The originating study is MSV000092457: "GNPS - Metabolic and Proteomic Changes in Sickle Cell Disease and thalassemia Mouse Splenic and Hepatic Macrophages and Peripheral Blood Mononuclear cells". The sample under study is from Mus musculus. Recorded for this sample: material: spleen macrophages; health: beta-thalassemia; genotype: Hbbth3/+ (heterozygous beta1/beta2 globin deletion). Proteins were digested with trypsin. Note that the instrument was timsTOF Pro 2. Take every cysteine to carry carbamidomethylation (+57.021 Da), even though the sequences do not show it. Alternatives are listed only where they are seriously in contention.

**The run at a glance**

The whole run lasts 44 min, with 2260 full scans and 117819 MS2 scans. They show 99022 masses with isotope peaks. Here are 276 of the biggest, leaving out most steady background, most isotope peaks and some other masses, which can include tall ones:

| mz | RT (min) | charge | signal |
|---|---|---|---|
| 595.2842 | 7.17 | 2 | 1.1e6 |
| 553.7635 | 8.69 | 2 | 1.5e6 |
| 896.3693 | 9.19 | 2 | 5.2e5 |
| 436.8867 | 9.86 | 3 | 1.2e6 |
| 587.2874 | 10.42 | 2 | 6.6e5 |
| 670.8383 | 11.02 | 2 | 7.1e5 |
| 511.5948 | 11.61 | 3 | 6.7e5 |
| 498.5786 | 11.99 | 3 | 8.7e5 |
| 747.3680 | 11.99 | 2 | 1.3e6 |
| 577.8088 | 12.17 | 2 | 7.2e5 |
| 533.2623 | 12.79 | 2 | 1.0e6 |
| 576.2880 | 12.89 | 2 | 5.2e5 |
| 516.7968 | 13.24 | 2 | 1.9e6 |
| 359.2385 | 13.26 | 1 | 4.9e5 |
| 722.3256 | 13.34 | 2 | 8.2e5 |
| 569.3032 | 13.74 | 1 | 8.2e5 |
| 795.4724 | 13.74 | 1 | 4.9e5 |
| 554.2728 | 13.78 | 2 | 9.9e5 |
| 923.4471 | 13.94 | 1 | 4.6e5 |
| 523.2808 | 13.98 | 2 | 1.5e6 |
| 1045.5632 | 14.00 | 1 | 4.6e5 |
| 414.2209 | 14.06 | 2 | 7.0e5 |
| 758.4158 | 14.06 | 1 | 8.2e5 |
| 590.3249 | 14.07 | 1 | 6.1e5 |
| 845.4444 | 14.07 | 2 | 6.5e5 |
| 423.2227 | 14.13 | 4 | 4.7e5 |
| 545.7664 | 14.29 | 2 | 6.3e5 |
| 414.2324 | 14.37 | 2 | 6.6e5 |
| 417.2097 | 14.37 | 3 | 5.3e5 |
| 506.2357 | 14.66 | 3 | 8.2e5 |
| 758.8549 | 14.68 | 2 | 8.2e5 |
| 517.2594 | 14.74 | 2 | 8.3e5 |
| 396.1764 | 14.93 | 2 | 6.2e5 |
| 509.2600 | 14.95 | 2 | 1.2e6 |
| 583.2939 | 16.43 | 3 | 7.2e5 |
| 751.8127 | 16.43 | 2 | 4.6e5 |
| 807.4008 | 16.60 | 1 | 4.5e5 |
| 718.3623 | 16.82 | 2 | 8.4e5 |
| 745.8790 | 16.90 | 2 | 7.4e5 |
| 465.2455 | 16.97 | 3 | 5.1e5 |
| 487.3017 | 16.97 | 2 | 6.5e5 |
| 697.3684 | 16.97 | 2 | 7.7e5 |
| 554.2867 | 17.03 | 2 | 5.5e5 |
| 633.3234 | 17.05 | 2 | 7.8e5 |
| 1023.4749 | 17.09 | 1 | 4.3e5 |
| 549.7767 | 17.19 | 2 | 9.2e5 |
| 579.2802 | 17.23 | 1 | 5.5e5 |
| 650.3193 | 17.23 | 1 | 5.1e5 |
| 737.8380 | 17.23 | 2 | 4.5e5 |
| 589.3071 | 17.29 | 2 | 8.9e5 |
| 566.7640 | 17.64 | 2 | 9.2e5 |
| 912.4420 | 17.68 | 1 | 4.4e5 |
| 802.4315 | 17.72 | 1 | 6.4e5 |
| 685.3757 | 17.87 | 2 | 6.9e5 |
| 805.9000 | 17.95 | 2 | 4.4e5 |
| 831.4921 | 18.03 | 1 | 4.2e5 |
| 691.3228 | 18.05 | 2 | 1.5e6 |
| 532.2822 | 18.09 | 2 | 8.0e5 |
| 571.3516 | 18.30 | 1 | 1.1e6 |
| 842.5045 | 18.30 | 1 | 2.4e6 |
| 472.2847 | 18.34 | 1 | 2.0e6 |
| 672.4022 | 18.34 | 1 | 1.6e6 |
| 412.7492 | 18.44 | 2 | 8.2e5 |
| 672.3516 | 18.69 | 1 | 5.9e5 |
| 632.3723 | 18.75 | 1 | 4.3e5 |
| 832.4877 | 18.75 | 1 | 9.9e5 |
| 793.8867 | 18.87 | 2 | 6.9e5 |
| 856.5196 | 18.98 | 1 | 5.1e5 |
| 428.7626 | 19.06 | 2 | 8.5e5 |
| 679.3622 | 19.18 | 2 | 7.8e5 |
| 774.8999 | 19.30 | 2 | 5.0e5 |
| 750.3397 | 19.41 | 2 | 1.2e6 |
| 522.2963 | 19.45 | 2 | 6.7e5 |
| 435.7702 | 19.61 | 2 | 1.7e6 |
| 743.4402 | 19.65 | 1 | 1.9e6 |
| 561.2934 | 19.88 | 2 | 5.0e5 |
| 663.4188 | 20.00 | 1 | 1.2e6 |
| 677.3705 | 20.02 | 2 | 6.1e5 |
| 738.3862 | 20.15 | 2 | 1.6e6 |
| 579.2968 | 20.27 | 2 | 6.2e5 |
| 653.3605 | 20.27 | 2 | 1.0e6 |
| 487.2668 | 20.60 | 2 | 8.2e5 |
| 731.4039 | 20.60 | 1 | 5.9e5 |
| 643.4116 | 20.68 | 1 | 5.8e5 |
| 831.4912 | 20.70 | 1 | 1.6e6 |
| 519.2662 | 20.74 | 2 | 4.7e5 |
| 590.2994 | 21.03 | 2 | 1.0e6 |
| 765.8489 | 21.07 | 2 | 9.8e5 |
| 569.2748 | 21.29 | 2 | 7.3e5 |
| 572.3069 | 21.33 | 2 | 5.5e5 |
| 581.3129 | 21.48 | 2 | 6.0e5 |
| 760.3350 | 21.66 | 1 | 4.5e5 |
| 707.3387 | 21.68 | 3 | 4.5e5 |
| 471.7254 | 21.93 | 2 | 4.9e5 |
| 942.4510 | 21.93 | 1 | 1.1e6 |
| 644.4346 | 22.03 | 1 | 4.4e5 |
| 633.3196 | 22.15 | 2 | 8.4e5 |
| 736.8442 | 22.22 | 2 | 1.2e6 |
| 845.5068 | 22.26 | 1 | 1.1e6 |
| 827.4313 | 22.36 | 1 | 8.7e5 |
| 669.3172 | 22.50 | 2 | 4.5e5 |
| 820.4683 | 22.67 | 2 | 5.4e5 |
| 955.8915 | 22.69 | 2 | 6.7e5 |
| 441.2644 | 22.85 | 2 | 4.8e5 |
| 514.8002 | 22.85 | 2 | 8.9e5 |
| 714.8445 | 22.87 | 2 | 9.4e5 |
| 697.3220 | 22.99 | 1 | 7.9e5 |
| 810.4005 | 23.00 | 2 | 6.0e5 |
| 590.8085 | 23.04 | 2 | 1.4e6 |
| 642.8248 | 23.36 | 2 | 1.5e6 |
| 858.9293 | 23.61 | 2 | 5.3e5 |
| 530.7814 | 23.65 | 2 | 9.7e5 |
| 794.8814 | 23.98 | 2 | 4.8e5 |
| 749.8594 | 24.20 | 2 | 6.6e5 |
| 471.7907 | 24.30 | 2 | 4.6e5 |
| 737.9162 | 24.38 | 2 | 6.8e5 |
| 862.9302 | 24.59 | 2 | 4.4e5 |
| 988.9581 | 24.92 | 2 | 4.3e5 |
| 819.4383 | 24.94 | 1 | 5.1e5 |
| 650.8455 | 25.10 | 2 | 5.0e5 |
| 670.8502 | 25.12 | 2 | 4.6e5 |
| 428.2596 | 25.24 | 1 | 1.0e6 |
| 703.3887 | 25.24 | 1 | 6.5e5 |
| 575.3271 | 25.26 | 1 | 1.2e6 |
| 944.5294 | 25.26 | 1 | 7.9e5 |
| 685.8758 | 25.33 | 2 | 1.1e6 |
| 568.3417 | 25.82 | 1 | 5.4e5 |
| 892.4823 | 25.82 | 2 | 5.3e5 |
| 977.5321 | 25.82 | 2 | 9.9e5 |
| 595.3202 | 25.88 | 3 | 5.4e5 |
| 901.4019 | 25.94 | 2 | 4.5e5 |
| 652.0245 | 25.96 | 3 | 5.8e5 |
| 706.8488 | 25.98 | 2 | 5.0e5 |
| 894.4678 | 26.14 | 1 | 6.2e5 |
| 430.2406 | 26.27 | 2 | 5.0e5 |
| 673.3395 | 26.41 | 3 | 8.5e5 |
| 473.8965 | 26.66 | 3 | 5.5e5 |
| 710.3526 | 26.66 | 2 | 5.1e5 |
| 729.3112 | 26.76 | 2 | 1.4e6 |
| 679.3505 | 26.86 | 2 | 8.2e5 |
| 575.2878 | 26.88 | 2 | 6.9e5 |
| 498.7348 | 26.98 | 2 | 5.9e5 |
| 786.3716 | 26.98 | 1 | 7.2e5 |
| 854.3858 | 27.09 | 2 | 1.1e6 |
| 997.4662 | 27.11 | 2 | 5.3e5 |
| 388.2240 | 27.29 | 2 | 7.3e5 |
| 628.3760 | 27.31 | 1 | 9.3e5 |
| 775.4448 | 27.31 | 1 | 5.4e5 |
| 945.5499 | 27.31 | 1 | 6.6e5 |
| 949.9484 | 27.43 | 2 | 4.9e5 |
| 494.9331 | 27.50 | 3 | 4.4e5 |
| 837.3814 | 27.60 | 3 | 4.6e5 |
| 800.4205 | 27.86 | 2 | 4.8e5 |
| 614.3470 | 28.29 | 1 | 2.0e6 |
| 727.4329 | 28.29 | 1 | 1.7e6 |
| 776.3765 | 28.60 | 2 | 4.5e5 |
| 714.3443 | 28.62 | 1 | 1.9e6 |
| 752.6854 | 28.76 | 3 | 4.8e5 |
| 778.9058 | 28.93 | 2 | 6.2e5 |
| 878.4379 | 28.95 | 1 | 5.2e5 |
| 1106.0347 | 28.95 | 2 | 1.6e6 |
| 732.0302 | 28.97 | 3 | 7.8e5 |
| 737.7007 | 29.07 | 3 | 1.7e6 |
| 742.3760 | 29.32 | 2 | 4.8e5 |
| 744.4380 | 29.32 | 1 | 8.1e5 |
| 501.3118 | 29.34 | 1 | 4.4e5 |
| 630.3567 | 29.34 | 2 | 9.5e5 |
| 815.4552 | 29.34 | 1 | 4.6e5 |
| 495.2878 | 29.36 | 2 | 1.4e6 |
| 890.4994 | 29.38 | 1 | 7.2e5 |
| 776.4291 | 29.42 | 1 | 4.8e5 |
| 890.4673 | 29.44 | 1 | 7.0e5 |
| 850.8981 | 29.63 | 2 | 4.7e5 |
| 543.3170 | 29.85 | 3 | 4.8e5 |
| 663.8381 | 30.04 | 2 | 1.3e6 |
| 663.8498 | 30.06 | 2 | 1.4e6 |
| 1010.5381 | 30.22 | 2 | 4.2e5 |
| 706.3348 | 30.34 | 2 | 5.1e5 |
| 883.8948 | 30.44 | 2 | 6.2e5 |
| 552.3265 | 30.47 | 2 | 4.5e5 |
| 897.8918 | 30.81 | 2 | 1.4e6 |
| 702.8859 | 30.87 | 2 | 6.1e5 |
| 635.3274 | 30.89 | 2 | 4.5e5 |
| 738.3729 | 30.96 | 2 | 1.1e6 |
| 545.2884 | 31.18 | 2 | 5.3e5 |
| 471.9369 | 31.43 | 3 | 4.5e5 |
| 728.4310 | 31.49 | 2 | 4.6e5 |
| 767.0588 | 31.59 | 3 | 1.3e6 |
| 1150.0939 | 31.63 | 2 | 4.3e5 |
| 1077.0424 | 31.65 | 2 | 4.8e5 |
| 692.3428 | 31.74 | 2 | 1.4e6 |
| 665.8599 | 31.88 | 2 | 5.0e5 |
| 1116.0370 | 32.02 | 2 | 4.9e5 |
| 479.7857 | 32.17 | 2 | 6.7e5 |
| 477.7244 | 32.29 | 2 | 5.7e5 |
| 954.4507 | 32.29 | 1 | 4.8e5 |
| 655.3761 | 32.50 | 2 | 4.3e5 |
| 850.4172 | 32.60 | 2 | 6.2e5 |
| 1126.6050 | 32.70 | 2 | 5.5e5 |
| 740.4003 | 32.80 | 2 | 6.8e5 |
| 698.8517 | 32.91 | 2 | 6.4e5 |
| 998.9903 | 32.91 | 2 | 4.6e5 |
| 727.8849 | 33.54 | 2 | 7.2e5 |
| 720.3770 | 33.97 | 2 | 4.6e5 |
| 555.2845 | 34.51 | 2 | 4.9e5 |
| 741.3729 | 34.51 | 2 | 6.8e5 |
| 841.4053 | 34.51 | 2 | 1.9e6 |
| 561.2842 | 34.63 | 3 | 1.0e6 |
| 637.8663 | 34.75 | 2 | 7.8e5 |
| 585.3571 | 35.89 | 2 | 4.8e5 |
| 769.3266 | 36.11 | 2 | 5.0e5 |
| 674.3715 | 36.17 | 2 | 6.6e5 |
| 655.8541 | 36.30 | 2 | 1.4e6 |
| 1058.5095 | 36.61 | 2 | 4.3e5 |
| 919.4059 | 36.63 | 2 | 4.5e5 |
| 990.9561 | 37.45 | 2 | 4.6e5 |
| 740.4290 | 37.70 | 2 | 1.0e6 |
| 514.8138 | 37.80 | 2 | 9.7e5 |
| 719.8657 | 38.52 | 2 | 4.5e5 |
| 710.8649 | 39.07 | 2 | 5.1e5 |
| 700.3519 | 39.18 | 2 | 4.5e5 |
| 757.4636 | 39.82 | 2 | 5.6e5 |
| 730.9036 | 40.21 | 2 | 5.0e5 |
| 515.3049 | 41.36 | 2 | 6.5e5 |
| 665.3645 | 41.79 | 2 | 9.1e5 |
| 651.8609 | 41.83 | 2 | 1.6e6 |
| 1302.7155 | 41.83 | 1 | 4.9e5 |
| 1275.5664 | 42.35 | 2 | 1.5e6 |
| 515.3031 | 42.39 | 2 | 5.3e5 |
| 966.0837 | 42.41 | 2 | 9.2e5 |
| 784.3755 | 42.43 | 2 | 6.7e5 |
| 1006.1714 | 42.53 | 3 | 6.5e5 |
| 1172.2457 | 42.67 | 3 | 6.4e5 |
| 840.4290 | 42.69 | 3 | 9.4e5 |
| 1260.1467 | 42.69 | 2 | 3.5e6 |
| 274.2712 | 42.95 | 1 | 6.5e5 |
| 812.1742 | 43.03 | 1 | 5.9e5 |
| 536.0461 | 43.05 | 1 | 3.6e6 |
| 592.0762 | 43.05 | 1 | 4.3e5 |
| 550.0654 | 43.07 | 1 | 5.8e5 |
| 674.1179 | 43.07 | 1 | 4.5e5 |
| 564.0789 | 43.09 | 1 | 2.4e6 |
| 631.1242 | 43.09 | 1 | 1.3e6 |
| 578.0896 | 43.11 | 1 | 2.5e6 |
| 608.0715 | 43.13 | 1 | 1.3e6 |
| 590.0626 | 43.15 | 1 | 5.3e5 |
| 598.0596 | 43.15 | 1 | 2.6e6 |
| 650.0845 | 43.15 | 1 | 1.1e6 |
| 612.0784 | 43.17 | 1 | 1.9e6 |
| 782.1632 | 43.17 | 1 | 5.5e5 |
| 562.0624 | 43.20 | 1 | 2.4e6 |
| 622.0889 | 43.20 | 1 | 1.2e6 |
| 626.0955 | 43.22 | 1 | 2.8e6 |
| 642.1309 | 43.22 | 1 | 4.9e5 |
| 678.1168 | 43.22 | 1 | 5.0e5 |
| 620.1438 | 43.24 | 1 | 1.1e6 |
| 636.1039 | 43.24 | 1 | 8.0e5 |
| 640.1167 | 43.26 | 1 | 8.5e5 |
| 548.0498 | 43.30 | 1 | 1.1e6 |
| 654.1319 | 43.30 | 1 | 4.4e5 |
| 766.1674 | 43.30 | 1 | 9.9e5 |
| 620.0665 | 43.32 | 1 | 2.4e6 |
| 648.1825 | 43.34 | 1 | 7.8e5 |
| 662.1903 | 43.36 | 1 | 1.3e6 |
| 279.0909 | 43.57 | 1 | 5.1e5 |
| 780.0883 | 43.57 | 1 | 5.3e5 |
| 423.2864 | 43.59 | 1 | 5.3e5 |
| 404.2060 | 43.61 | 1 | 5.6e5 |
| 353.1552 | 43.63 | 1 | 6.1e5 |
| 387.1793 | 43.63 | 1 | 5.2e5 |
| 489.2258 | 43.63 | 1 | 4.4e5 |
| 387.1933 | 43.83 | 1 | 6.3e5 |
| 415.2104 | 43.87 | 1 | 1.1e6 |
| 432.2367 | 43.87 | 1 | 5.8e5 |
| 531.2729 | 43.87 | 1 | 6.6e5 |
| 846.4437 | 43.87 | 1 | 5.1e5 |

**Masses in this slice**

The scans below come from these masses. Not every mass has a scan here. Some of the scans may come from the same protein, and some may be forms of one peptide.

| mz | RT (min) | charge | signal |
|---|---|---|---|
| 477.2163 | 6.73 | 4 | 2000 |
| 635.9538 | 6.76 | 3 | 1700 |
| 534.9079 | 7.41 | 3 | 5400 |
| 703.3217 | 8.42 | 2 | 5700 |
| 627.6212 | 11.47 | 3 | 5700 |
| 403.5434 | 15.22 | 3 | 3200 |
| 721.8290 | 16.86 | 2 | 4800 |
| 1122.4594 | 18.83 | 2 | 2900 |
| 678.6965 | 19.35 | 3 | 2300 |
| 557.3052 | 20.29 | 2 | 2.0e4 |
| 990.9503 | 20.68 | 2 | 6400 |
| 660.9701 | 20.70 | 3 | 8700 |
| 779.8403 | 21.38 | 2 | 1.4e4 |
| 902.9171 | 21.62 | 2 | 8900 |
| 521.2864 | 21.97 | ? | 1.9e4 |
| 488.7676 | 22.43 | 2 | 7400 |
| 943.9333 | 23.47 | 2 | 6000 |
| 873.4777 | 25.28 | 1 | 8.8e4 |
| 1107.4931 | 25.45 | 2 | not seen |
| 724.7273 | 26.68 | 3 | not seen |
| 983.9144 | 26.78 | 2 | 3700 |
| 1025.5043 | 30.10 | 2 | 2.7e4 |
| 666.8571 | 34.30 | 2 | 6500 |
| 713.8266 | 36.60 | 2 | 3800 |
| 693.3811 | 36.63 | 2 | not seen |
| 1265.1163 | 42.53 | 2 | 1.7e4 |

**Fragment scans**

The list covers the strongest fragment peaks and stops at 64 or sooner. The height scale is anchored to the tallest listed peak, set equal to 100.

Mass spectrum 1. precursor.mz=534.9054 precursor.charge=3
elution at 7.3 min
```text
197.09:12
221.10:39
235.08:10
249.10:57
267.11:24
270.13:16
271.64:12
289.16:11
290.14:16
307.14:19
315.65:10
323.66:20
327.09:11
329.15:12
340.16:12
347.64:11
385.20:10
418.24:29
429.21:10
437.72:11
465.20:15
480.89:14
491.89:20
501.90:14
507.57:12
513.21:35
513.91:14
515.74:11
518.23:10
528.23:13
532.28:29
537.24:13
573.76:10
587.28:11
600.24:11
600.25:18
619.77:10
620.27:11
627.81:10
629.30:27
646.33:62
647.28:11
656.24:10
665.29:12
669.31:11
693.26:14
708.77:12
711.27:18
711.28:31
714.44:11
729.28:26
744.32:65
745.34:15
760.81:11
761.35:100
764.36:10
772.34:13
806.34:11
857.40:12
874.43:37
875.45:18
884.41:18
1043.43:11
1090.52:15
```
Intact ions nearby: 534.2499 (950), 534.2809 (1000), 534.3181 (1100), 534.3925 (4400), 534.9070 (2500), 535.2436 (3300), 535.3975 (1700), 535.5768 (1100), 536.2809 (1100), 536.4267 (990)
Matches:
* EHVM(ox)SEIDNNKDR | near certain, 99%
Protein: Nucleobindin-2 (Nucb2, P81117)
Marked peaks:
ion	m/z
y6	761.35
y6-NH3	744.32
y5	646.33
b2-H2O	249.10
y7	874.43
b4	513.21
b6-H2O	711.28
y4	532.28
y3	418.24
y5-NH3	629.30
b6	729.28
b2	267.11
b5	600.25
y2	290.14
y9	1090.52
y9-NH3(2+)	537.24
b6-CH4SO	665.29
y7-NH3	857.40
y7(2+)	437.72
int(M(ox)S)	235.08
y7-NH3(2+)	429.21

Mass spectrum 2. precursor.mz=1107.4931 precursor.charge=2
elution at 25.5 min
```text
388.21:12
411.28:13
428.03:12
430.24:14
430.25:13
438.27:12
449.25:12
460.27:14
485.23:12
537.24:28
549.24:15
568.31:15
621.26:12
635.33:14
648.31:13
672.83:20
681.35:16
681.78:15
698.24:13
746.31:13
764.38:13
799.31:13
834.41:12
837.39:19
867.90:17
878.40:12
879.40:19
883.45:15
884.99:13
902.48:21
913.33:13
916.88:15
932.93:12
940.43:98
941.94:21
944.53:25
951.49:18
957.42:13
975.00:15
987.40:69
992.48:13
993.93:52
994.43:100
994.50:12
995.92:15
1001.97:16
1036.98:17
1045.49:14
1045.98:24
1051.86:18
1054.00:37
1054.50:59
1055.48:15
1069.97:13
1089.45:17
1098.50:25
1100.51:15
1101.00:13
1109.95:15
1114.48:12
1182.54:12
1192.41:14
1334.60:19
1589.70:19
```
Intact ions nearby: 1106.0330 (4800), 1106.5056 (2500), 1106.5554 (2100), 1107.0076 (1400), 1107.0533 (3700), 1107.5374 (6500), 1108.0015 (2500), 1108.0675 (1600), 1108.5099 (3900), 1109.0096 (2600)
Matches:
* NLPIENTTDCLSTM(diox)ASVCR | long shot, 35%
Protein: CYFIP-related Rac1 interactor B (Cyrib, Q921M7), if the peptide is right
Marked peaks:
ion	m/z
y17(2+) M+1	994.43
y17(2+)	993.93
parent-H2O(2+)	1098.50
b6	681.35
b8	883.45
b7-H2O	764.38
b4	438.27

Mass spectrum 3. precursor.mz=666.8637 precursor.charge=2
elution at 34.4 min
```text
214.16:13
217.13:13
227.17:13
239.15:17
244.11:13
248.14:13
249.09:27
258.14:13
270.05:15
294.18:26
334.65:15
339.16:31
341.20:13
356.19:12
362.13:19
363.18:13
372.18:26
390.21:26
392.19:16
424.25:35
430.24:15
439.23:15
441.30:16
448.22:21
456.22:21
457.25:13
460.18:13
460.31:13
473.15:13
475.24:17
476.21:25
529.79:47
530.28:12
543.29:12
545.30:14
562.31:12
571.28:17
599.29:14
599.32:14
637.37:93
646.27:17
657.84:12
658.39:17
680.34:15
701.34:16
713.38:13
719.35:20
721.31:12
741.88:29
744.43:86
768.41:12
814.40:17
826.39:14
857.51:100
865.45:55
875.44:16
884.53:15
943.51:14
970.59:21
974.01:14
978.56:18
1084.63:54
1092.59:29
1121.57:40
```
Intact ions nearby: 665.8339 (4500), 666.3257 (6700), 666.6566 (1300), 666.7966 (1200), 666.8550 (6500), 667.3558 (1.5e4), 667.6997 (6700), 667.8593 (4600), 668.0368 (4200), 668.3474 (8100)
Matches:
* TM(ox)NILELINQK | very likely, 90%
Protein: Phospholipid-transporting ATPase IF (Atp11b, Q6DFW5)
Marked peaks:
ion	m/z
y7	857.51
y6	744.43
y9	1084.63
b2	249.09
y3-NH3	372.18
b4	476.21
a4	448.22
y8	970.59
b7-NH3	814.40
b5-H2O	571.28
y2-NH3	258.14
int(INQ)	356.19

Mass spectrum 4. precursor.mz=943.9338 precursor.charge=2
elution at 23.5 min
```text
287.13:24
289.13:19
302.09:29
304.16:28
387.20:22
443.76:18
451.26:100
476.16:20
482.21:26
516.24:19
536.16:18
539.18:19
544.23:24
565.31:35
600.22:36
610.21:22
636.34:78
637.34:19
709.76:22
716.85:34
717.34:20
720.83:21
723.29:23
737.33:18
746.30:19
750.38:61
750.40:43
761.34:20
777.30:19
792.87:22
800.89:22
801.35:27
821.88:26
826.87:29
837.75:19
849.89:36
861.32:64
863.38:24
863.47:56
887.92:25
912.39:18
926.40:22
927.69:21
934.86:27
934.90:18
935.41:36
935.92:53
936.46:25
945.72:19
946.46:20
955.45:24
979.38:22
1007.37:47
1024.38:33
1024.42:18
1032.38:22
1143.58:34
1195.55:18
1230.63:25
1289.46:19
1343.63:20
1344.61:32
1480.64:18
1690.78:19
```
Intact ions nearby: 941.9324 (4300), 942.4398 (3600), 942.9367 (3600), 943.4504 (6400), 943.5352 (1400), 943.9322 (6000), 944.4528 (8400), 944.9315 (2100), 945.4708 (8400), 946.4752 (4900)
Matches:
* AQSQEDSDYINANYIR | near certain, 99%
Protein: Tyrosine-protein phosphatase non-receptor type 7 (Ptpn7, Q8BUM3)
Marked peaks:
ion	m/z
y3	451.26
y5	636.34
b8	861.32
y6	750.38
y7	863.47
parent-NH3(2+) M+1	935.92
parent-NH3(2+)	935.41
y4	565.31
b9	1024.38
b5	544.23
b3	287.13
y11	1343.63
b7	746.30
a5	516.24

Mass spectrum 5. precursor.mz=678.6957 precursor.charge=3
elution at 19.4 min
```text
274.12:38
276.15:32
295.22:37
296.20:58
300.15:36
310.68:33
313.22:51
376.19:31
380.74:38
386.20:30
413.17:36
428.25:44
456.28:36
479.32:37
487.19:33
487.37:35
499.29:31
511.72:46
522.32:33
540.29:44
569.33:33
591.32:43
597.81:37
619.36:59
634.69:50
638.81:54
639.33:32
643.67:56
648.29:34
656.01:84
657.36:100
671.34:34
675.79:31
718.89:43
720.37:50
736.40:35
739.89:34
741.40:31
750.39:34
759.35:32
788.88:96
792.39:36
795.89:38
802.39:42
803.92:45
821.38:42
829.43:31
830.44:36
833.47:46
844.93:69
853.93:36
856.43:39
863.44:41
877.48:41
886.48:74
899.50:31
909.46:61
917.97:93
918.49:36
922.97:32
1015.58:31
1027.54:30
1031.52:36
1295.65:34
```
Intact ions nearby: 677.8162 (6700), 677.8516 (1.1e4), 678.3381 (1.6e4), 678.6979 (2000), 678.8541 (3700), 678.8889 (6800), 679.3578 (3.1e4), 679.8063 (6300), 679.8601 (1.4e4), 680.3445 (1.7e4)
Matches:
* AKLDALQDTGM(ox)NHHLLLK | very likely, 90%
Protein: Nucleobindin-2 (Nucb2, P81117)
Marked peaks:
ion	m/z
parent-CH4SO(3+)	657.36
y16(2+)	917.97
y16-NH3(2+)	909.46
b3-NH3	296.20
b3	313.22
y14(2+)	803.92
b4	428.25
y6(2+)	380.74
b3-H2O	295.22
y11-NH3(2+)	639.33
b5	499.29

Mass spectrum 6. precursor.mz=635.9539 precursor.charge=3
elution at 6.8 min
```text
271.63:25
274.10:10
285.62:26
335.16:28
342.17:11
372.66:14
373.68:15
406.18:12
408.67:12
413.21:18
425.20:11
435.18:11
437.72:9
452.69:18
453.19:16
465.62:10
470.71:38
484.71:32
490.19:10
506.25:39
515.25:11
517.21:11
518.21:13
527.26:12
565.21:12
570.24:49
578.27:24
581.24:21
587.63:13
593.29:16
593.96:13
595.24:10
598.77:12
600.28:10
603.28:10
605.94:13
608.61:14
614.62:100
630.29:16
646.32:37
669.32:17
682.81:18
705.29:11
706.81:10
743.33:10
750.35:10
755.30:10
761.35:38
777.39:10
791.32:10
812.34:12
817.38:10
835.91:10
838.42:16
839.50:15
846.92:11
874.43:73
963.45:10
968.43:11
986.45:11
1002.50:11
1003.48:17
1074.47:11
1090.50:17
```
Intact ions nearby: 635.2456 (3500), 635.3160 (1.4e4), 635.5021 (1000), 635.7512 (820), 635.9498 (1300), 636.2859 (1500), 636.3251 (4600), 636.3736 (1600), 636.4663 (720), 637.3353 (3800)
Relative to scan 1, the neutral mass is about 303.15 Da heavier. Shared peaks include that scan's y5, y6, y7, y7(2+) and y9. Shifted by that mass: that scan's b2 to 570.24 (b4 here).
Matches:
* M(ox)REHVM(ox)SEIDNNKDR | near certain, 99%
Protein: Nucleobindin-2 (Nucb2, P81117)
Marked peaks:
ion	m/z
parent-CH4SO(3+)	614.62
y7	874.43
b4	570.24
b4-CH4SO	506.25
y6	761.35
y5	646.32
b5(2+)	335.16
b4(2+)	285.62
b5	669.32
y9	1090.50
y8	1003.48
y6-NH3(2+)	372.66
b6(2+)	408.67
y4-NH3	515.25
y8-NH3	986.45
y6-H2O	743.33
y7(2+)	437.72

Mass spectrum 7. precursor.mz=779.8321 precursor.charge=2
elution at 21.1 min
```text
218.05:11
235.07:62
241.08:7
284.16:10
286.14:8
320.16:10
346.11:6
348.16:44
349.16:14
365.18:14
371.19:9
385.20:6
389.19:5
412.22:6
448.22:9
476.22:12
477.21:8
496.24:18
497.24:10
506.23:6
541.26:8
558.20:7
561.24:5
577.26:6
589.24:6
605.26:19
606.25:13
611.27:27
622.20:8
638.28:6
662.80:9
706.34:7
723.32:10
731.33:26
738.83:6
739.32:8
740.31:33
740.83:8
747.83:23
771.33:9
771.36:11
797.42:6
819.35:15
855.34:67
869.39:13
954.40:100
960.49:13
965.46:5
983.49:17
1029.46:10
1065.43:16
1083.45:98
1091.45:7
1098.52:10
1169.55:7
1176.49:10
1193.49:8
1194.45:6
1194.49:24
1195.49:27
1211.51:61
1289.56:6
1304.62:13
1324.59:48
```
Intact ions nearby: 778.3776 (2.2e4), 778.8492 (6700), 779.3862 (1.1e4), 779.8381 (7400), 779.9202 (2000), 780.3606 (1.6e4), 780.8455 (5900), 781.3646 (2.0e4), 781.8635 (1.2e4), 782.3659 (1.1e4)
Matches:
* SM(ox)IQEVDEDFDSK | near certain, 99%
Protein: EF-hand domain-containing protein D2 (Efhd2, Q9D8Y0)
Marked peaks:
ion	m/z
y8	954.40
y9	1083.45
y7	855.34
b2	235.07
y10	1211.51
y11	1324.59
b3	348.16
y6	740.31
y5	611.27
parent-CH4SO(2+)	747.83
b5	605.26
y4	496.24
y9-H2O	1065.43
b7	819.35
y10(2+)	606.25
b4	476.22
b3-CH4SO	284.16
a3	320.16
a4	448.22
parent-NH3(2+)	771.33
y11(2+)	662.80
int(IQE)	371.19
y10-H2O	1193.49
b5-CH4SO	541.26
b4-CH4SO	412.22
a5	577.26
int(M(ox)IQ)	389.19

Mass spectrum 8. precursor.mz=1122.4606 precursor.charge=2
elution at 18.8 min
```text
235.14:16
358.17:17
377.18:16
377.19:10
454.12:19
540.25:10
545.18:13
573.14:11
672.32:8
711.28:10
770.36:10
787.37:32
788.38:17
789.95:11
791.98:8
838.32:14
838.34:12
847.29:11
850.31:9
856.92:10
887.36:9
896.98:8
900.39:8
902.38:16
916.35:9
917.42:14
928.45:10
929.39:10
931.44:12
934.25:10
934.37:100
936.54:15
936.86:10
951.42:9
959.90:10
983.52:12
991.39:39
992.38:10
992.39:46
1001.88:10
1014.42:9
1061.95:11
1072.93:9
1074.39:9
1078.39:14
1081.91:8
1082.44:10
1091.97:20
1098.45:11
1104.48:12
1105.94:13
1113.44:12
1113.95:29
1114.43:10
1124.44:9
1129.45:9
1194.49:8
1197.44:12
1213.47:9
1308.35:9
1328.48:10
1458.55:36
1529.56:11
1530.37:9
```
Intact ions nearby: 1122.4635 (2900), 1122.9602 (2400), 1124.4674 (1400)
Matches:
* VYNPQNAEDDM(ox)IEM(ox)EEER | near certain, 99%
Protein: Nucleobindin-2 (Nucb2, P81117)
Marked peaks:
ion	m/z
y15(2+)	934.37
y16(2+)	991.39
b7	787.37
parent-NH3(2+)	1113.95
y6	838.32
parent-H2O(2+)	1113.44
y8	1098.45
b7-NH3	770.36
y10	1328.48
b3	377.19
y17(2+)	1072.93
y7	951.42
b9-NH3	1014.42
b10-NH3	1129.45
y9	1213.47

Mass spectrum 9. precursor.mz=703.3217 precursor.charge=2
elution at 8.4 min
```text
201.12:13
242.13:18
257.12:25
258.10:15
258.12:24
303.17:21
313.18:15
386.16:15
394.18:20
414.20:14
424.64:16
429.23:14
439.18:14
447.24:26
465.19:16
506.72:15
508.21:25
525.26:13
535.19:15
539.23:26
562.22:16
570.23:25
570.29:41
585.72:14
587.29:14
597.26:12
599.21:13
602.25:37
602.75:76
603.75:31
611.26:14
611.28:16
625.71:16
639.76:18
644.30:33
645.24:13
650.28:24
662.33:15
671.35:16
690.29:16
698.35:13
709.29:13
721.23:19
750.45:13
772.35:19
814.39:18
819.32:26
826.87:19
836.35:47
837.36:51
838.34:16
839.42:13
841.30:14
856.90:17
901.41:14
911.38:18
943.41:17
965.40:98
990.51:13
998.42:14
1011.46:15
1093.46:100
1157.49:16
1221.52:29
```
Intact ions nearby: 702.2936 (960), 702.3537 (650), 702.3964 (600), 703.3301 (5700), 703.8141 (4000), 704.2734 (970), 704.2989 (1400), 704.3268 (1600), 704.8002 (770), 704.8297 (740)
Matches:
* ALQQEQEM(ox)EQR | near certain, 99%
Protein: Transcriptional repressor p66 alpha (Gatad2a, Q8CHY6)
Marked peaks:
ion	m/z
y8	1093.46
y7	965.40
y9-NH3(2+)	602.75
y6 M+1	837.36
y6	836.35
b5	570.29
y9-H2O(2+)	602.25
y5-CH4SO	644.30
y9	1221.52
y6-NH3	819.32
y2	303.17
y4-NH3	562.22
y5-H2O	690.29
int(QQE)	386.16
b3	313.18
y9(2+)	611.26
y3-H2O	414.20
b6	698.35

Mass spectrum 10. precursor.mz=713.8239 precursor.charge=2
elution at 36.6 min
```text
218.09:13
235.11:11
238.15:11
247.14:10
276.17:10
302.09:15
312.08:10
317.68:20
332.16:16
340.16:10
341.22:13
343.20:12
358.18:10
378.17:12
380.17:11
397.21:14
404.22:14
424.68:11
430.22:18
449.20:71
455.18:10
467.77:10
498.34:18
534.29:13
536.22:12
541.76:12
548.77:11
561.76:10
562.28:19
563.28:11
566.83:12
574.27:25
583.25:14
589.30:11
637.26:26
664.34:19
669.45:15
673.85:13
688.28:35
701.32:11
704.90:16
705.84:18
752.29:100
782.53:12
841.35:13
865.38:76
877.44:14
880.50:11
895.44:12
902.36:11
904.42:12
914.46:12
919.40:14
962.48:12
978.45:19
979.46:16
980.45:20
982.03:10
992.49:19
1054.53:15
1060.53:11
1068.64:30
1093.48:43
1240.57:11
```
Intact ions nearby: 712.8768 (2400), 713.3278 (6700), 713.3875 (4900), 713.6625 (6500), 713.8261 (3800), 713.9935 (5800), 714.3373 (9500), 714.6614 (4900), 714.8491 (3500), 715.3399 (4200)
Matches:
* SVFDILDGEEM(ox)R | near certain, 99%
Protein: Cap-specific mRNA (nucleoside-2'-O-)-methyltransferase 1 (Cmtr1, Q9DBC3)
Marked peaks:
ion	m/z
y6	752.29
y7	865.38
b4	449.20
y9	1093.48
y6-CH4SO	688.28
y5	637.26
b5	562.28
y8	978.45
a5	534.29
y8-CH4SO	914.46
y7-NH3(2+)	424.68
y10	1240.57

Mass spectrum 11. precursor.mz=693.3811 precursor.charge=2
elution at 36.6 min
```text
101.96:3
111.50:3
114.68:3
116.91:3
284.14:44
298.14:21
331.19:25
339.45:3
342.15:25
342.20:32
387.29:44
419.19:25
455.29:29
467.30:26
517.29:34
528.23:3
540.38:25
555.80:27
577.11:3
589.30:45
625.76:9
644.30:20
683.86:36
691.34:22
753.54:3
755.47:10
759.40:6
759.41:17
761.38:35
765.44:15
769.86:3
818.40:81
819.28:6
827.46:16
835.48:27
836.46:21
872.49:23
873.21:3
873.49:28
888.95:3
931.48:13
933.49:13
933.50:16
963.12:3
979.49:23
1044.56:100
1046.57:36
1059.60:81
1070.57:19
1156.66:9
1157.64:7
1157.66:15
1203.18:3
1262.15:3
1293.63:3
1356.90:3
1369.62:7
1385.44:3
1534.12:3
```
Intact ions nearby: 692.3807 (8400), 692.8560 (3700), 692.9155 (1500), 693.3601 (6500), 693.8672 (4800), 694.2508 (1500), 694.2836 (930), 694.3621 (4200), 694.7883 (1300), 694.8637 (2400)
Matches:
* DLILLGATAVEDR | near certain, 99%
Protein: Phospholipid-transporting ATPase IF (Atp11b, Q6DFW5)
Marked peaks:
ion	m/z
y10	1044.56
y8	818.40
y5	589.30
y7	761.38
b3	342.20
b4	455.29
y3	419.19
y9	931.48
y11	1157.64

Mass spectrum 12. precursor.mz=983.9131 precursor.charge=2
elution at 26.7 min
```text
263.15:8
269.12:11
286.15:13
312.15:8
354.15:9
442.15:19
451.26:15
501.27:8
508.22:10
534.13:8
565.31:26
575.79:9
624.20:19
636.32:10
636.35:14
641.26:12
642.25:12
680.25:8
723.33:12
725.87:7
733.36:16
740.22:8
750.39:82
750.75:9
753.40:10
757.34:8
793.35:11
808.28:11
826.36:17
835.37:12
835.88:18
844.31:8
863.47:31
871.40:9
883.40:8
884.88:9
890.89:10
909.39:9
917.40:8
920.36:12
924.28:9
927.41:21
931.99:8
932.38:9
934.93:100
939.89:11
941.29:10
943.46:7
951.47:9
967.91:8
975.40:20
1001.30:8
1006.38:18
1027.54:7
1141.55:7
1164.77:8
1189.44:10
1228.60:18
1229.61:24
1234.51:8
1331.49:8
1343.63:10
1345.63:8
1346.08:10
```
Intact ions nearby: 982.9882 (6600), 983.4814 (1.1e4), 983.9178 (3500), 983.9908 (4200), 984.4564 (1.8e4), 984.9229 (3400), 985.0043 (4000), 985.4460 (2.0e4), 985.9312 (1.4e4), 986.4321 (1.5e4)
Compared with scan 4, this peptide measures about 79.96 Da heavier. The peaks in common include scan 4's y3, y4, y5, y6, y7 and y11. Moved by the same mass: that scan's b5 to 624.20, b8 to 941.29.
Matches:
* AQS(ph)QEDSDYINANYIR | very likely, 90%
Protein: Tyrosine-protein phosphatase non-receptor type 7 (Ptpn7, Q8BUM3)
Marked peaks:
ion	m/z
parent-H3PO4(2+)	934.93
y6	750.39
y7	863.47
y4	565.31
y10 M+1	1229.61
parent-NH3(2+)	975.40
b5	624.20
b9-H3PO4	1006.38
y10	1228.60
y6-NH3	733.36
y3	451.26
y5	636.35
y14-H3PO4(2+)	835.37
b6-H3PO4	641.26
b3-H3PO4	269.12
y15-NH3(2+)	939.89
y11	1343.63
b8	941.29
b8-NH3	924.28
b11	1331.49
y9	1141.55

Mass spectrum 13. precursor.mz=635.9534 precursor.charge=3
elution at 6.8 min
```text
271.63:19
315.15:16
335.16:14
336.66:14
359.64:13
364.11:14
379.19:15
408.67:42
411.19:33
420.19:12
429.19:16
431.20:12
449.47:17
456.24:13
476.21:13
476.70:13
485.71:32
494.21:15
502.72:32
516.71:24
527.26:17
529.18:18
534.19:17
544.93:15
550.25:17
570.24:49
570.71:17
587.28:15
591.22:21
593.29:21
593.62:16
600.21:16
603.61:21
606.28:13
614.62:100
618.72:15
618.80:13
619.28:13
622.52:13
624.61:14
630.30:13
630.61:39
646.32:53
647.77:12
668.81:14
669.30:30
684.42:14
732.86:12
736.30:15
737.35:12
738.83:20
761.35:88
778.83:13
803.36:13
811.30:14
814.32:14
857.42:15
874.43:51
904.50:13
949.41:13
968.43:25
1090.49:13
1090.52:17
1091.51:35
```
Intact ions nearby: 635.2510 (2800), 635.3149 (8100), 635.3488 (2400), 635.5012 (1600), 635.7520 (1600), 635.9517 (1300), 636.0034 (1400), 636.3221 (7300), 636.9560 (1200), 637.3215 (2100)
Same precursor as scan 6 and at about the same time. Recurring here: scan 6's b4, b5, b5(2+), b6(2+), y5, y6, y7 and y9.
Matches:
* M(ox)REHVM(ox)SEIDNNKDR | near certain, 99%
Protein: Nucleobindin-2 (Nucb2, P81117)
Marked peaks:
ion	m/z
parent-CH4SO(3+)	614.62
y6	761.35
y5	646.32
y7	874.43
b4	570.24
b6(2+)	408.67
b5	669.30
b8(2+)	516.71
y9	1090.52
y5-NH3(2+)	315.15
b12-NH3(2+)	736.30
y10-CH4SO(2+)	587.28
y7-NH3	857.42
y11(2+)	668.81
b5(2+)	335.16
int(M(ox)SE)	364.11
y10(2+)	619.28
y12(2+)	737.35

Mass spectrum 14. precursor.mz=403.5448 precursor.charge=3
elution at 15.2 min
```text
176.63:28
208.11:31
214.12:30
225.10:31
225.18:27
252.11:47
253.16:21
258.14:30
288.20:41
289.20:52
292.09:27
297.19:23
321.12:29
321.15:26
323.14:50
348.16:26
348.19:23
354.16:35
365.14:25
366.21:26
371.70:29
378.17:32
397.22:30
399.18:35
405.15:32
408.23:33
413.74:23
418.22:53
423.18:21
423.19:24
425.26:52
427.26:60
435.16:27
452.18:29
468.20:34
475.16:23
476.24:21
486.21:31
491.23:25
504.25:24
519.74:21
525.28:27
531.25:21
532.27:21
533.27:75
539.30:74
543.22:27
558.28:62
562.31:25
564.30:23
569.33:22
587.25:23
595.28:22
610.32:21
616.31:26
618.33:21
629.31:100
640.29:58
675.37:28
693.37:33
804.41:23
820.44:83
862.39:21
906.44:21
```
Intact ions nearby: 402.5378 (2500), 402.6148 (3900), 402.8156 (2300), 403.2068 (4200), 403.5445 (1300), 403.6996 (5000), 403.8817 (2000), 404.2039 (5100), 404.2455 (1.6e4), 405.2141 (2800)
Matches:
* HSFNLANHLR | near certain, 99%
Protein: Flt3-interacting zinc finger protein 1 (Fiz1, Q9WTJ4)
Marked peaks:
ion	m/z
y7-NH3	820.44
y4	539.30
y3	425.26
y2	288.20
b3-H2O	354.16
b4-H2O	468.20
y3-NH3	408.23
b4	486.21
b2	225.10

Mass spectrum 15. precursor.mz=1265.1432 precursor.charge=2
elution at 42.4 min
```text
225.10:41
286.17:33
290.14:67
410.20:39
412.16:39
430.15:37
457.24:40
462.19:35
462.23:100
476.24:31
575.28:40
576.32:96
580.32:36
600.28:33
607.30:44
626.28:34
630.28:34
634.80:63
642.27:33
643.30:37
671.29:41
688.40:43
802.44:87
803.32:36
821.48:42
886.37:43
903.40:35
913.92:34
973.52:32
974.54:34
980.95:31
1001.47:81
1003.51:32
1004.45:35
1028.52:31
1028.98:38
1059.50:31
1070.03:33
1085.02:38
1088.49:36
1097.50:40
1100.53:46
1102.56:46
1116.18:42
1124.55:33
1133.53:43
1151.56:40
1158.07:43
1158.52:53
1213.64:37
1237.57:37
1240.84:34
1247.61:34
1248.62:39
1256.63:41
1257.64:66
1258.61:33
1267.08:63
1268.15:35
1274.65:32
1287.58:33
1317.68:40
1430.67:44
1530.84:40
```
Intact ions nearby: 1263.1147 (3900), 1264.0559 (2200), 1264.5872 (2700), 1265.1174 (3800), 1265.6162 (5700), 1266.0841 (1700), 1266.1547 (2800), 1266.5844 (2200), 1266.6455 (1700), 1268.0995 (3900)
Matches:
* LTQNADCVVVLDNTALNLIATDR | near certain, 99%
Protein: Tubulin gamma-1 chain (Tubg1, P83887)
Marked peaks:
ion	m/z
y4	462.23
y7	802.44
b9	1001.47
y2	290.14
b10	1100.53
y6	688.40
y21(2+)	1158.07
parent-NH3(2+)	1256.63
b4	457.24
b6	643.30
b11	1213.64
b7	803.32
b6-NH3	626.28
int(TAL)	286.17
y19-NH3(2+)	1028.52

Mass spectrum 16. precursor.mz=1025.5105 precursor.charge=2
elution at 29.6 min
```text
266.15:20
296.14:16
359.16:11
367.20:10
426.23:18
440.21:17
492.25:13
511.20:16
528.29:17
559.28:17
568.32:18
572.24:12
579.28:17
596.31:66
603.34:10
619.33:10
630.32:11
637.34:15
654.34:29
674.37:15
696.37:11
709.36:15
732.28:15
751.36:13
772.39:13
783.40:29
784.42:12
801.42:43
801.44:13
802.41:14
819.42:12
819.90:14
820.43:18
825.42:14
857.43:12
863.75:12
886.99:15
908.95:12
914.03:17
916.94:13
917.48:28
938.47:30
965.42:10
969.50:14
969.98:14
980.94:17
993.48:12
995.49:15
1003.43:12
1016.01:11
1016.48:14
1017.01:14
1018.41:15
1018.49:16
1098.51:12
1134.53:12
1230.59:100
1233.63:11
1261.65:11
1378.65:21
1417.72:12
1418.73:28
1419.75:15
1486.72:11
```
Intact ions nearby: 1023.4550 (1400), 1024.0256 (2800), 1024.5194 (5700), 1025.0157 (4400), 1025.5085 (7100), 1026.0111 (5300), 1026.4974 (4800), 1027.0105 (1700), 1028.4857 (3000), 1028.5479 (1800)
Matches:
* IPSNFVNPEDLDIPGHASK | very likely, 90%
Protein: Tyrosine-protein phosphatase non-receptor type 7 (Ptpn7, Q8BUM3)
Marked peaks:
ion	m/z
y6	596.31
b5	559.28
y6-NH3	579.28
y15(2+)	819.90
parent-NH3(2+)	1017.01
parent-H2O(2+)	1016.48
b7	772.39
b17(2+)	908.95

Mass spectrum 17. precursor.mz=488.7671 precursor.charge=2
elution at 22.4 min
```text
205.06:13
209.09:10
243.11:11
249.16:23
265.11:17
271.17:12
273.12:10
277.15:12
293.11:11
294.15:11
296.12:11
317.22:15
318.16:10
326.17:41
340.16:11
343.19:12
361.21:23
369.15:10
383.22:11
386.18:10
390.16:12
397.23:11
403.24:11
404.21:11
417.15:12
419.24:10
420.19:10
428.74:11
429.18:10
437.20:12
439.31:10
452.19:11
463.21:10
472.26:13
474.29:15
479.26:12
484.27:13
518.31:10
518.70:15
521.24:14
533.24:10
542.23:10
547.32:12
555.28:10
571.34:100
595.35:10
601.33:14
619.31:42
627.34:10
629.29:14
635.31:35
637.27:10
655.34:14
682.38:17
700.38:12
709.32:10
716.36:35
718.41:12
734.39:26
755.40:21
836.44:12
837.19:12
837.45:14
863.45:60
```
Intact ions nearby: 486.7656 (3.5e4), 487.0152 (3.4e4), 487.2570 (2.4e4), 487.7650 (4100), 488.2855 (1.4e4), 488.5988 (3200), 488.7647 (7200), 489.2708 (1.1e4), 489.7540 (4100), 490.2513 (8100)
Matches:
* IYEPLDVK | near certain, 99%
Protein: Cytosolic phospholipase A2 (Pla2g4a, P47713)
Marked peaks:
ion	m/z
y5	571.34
y7	863.45
int(PLD)	326.17
a2	249.16
y3	361.21
y6-H2O	682.38
y4	474.29
y3-H2O	343.19
b2	277.15
y6	700.38

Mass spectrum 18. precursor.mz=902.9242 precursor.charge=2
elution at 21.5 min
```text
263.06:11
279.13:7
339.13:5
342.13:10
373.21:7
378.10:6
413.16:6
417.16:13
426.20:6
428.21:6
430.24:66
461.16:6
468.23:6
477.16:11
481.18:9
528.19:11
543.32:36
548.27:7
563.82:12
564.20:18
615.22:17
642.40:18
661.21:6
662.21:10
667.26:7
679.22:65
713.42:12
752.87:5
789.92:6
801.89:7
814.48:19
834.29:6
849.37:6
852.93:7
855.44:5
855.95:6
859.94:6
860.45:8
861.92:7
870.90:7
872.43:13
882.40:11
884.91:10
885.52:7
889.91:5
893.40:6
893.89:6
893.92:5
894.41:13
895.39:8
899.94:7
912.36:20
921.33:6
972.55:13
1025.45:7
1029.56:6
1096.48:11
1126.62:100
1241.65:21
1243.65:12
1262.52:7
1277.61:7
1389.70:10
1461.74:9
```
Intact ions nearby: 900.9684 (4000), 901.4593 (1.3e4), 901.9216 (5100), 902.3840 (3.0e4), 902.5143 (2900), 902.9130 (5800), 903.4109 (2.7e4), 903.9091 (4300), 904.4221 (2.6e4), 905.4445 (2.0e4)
Matches:
* SDVDM(ox)DPGSATAVLGPTR | near certain, 99%
Protein: Isoform 5 of Rho guanine nucleotide exchange factor 1 (Arhgef1, Q61210-5) (or a close relative)
Marked peaks:
ion	m/z
y12	1126.62
y4	430.24
b6	679.22
y5	543.32
y13	1241.65
y8	814.48
y6	642.40
b5	564.20
b6-CH4SO	615.22
b4	417.16
parent-NH3(2+)	894.41
y10	972.55
y12(2+)	563.82
y7	713.42
y16(2+)	801.89
y3	373.21
b13	1262.52
y9	885.52
b6-H2O	661.21
int(DM(ox)D)	378.10
y11	1029.56
parent-H2O(2+)	893.92

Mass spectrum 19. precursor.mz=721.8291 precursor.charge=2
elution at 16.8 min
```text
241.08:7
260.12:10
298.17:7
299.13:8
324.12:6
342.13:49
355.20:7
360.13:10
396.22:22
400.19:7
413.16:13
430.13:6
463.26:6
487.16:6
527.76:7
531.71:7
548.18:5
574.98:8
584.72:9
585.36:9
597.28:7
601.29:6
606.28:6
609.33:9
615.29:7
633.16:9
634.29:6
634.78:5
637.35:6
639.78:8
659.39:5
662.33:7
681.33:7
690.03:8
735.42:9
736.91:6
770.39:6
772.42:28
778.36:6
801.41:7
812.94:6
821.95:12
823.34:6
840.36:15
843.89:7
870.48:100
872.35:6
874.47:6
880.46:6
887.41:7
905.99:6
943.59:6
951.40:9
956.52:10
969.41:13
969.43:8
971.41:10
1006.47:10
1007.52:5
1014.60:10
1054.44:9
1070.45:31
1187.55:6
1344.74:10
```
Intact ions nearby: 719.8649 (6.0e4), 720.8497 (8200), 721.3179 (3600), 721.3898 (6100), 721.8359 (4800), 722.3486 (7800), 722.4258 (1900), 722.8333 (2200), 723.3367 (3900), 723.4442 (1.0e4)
Matches:
* TGTLTENEM(ox)QFR | very likely, 90%
Protein: Phospholipid-transporting ATPase IF (Atp11b, Q6DFW5)
Marked peaks:
ion	m/z
y8	1070.45
y6	840.36
y7	969.41
b3	260.12
y7-H2O	951.40
y4	597.28
b4-H2O	355.20
y10-NH3(2+)	634.29
y6-NH3	823.34

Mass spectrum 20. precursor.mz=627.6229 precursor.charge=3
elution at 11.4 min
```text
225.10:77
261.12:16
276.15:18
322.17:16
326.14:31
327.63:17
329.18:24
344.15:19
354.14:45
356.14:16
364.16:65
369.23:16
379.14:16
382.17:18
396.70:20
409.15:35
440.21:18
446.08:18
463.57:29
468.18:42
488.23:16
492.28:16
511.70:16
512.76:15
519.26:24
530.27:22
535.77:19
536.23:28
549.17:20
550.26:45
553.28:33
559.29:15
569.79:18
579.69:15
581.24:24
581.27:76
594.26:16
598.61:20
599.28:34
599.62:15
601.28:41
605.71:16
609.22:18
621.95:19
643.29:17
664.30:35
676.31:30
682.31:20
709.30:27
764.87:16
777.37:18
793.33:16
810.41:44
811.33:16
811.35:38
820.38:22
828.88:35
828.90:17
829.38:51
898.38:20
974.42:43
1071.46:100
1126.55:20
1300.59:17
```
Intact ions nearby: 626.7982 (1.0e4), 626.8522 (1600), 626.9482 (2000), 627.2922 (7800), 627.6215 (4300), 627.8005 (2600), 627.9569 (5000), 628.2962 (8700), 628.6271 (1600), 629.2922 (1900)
Matches:
* SHEGGITKPYTCSVCGK | near certain, 99%
Protein: Vascular endothelial zinc finger 1 (Vezf1, Q9Z162)
Marked peaks:
ion	m/z
y9	1071.46
b2	225.10
b6	581.27
y3	364.16
y15(2+) M+1	829.38
b3	354.14
y5	550.26
b8	810.41
y8	974.42
b5	468.18
y7	811.35
b7-H2O	664.30
y15(2+)	828.88
a3	326.14
y9(2+)	536.23
y15-NH3(2+)	820.38
y16(3+)	598.61
b7	682.31
b8-H2O(2+)	396.70
b10(2+)	535.77
parent-NH3(3+)	621.95
y11	1300.59
int(PY)	261.12
y7-H2O	793.33

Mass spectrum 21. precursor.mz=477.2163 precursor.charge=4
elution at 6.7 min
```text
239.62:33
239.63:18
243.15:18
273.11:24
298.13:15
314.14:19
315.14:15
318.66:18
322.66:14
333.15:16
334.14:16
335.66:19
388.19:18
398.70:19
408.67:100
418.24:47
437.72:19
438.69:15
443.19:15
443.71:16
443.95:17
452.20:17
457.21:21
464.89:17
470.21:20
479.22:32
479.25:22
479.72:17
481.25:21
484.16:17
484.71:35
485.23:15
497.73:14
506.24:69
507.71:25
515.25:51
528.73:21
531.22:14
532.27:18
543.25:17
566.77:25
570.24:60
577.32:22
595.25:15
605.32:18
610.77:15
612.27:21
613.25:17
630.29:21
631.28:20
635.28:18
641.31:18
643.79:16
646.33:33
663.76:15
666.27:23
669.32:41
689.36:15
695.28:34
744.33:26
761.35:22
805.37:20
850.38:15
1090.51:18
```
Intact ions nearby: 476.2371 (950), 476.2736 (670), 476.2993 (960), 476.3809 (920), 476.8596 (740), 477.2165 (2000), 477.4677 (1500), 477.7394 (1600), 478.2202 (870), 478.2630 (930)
The same neutral mass as scan 13, in a different charge state and at about the same time. Shared peaks include scan 13's b4, b5, b6(2+), y5, y6 and y9.
Matches:
* M(ox)REHVM(ox)SEIDNNKDR | near certain, 99%
Protein: Nucleobindin-2 (Nucb2, P81117)
Marked peaks:
ion	m/z
b6(2+)	408.67
b4-CH4SO	506.24
b4	570.24
y4-NH3	515.25
y3	418.24
b5	669.32
y5	646.33
y6-NH3	744.33
b8-H2O(2+)	507.71
y2-NH3	273.11
y6	761.35
y7(2+)	437.72
b5-CH4SO	605.32
y9	1090.51
y4	532.27
b7(2+)	452.20
int(VM(ox)S)	334.14
b7-H2O(2+)	443.19
y10-NH3(2+)	610.77

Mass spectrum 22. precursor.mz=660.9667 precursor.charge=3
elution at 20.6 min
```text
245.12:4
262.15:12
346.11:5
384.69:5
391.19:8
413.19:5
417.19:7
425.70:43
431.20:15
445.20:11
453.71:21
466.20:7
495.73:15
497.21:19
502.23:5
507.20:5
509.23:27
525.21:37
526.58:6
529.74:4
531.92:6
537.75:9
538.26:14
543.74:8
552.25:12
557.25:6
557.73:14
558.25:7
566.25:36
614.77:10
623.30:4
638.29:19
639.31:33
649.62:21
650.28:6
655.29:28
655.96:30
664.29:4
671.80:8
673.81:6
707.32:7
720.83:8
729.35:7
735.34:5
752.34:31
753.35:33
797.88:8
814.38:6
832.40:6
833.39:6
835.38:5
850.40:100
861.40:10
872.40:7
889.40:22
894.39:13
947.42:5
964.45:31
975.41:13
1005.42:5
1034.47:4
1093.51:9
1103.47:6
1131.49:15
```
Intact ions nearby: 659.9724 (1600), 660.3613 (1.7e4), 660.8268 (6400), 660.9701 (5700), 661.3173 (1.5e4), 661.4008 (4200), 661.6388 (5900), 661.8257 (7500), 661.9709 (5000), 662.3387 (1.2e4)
Matches:
* (pyro)-QFEHLNHQNPNTFESR | near certain, 99%
Protein: Nucleobindin-2 (Nucb2, P81117)
Marked peaks:
ion	m/z
y7	850.40
y7(2+)	425.70
b4	525.21
b9(2+)	566.25
y5	639.31
y6	753.35
b6	752.34
y8	964.45
parent-NH3(3+)	655.29
b8(2+)	509.23
b7	889.40
a4	497.21
b5	638.29
b9	1131.49
y4	538.26
b9-NH3(2+)	557.73
y2	262.15
b7(2+)	445.20
a7	861.40
b10(2+)	614.77
y9-H2O(2+)	537.75
b11(2+)	671.80
y3	391.19
y7-NH3(2+)	417.19
y13(3+)	531.92
b9-H2O(2+)	557.25
y7-NH3	833.39
y7-H2O	832.40
y8-NH3	947.42
b4-H2O	507.20
y6-H2O	735.34
y2-NH3	245.12

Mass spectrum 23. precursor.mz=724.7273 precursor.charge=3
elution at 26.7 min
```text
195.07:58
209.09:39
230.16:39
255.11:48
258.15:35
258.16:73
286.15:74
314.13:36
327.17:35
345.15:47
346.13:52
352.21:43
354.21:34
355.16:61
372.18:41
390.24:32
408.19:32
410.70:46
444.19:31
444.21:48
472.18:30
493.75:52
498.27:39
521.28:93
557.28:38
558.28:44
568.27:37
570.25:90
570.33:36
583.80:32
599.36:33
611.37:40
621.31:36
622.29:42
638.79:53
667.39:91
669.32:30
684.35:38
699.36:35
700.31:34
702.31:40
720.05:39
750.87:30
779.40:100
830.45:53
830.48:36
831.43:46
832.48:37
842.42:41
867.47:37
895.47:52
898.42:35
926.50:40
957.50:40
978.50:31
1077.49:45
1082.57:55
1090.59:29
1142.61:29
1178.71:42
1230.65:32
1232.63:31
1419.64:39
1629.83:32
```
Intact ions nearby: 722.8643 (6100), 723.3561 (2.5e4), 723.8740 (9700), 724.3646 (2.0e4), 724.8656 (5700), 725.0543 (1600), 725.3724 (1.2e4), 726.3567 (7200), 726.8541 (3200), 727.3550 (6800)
Matches:
* VWVKPGAEQSFLYGNHVLK | very likely, 90%
Protein: 60S ribosome subunit biogenesis protein NIP7 homolog (Nip7, Q9CXK8)
Marked peaks:
ion	m/z
b6	667.39
b2	286.15
a2	258.16
b10	1082.57
y7	830.45
y8-NH3	926.50
b9(2+)	498.27
b8	867.47
b9-NH3	978.50
y9	1090.59

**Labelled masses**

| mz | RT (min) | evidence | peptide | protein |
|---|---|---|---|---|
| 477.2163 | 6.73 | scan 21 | M(ox)REHVM(ox)SEIDNNKDR | Nucb2 |
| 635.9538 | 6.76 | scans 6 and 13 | M(ox)REHVM(ox)SEIDNNKDR | Nucb2 |
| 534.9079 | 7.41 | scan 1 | EHVM(ox)SEIDNNKDR | Nucb2 |
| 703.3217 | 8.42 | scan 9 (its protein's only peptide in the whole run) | ALQQEQEM(ox)EQR | Gatad2a (rests on one peptide) |
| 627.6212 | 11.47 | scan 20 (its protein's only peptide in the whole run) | SHEGGITKPYTCSVCGK | Vezf1 (rests on one peptide) |
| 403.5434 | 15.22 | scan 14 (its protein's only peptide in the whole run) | HSFNLANHLR | Fiz1 (rests on one peptide) |
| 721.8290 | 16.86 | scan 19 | TGTLTENEM(ox)QFR | Atp11b |
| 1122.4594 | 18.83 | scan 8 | VYNPQNAEDDM(ox)IEM(ox)EEER | Nucb2 |
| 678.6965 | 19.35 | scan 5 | AKLDALQDTGM(ox)NHHLLLK | Nucb2 |
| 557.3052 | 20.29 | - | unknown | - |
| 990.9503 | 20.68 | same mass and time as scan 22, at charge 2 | (pyro)-QFEHLNHQNPNTFESR | Nucb2 |
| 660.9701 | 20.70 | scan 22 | (pyro)-QFEHLNHQNPNTFESR | Nucb2 |
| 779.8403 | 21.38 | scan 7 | SM(ox)IQEVDEDFDSK | Efhd2 |
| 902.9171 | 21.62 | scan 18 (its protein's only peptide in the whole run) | SDVDM(ox)DPGSATAVLGPTR | Arhgef1 (or a close relative) (rests on one peptide) |
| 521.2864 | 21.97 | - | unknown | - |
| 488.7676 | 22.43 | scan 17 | IYEPLDVK | Pla2g4a |
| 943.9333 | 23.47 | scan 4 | AQSQEDSDYINANYIR | Ptpn7 |
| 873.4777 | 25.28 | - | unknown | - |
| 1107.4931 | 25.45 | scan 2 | NLPIENTTDCLSTM(diox)ASVCR (only a guess) | Cyrib, if the peptide is right |
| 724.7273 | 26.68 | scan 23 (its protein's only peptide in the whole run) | VWVKPGAEQSFLYGNHVLK | Nip7 (rests on one peptide) |
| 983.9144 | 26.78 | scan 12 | AQS(ph)QEDSDYINANYIR | Ptpn7 |
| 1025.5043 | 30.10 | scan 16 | IPSNFVNPEDLDIPGHASK | Ptpn7 |
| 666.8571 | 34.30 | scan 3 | TM(ox)NILELINQK | Atp11b |
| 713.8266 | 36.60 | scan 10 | SVFDILDGEEM(ox)R | Cmtr1 |
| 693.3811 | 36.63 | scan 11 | DLILLGATAVEDR | Atp11b |
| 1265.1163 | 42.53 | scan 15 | LTQNADCVVVLDNTALNLIATDR | Tubg1 |

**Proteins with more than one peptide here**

- Scans 1, 5, 6, 8, 13, 21 and 22: 5 peptides of Nucleobindin-2 (Nucb2, P81117). These scans cover residues 120-153, 277-294 and 297-311 of its 420 residues.
- Scans 3, 11 and 19: 3 peptides of Phospholipid-transporting ATPase IF (Atp11b, Q6DFW5). These scans cover residues 409-420, 670-682 and 725-735 of its 1175 residues.
- Scans 4, 12 and 16: 2 peptides of Tyrosine-protein phosphatase non-receptor type 7 (Ptpn7, Q8BUM3). These scans cover residues 104-122 and 141-156 of its 359 residues.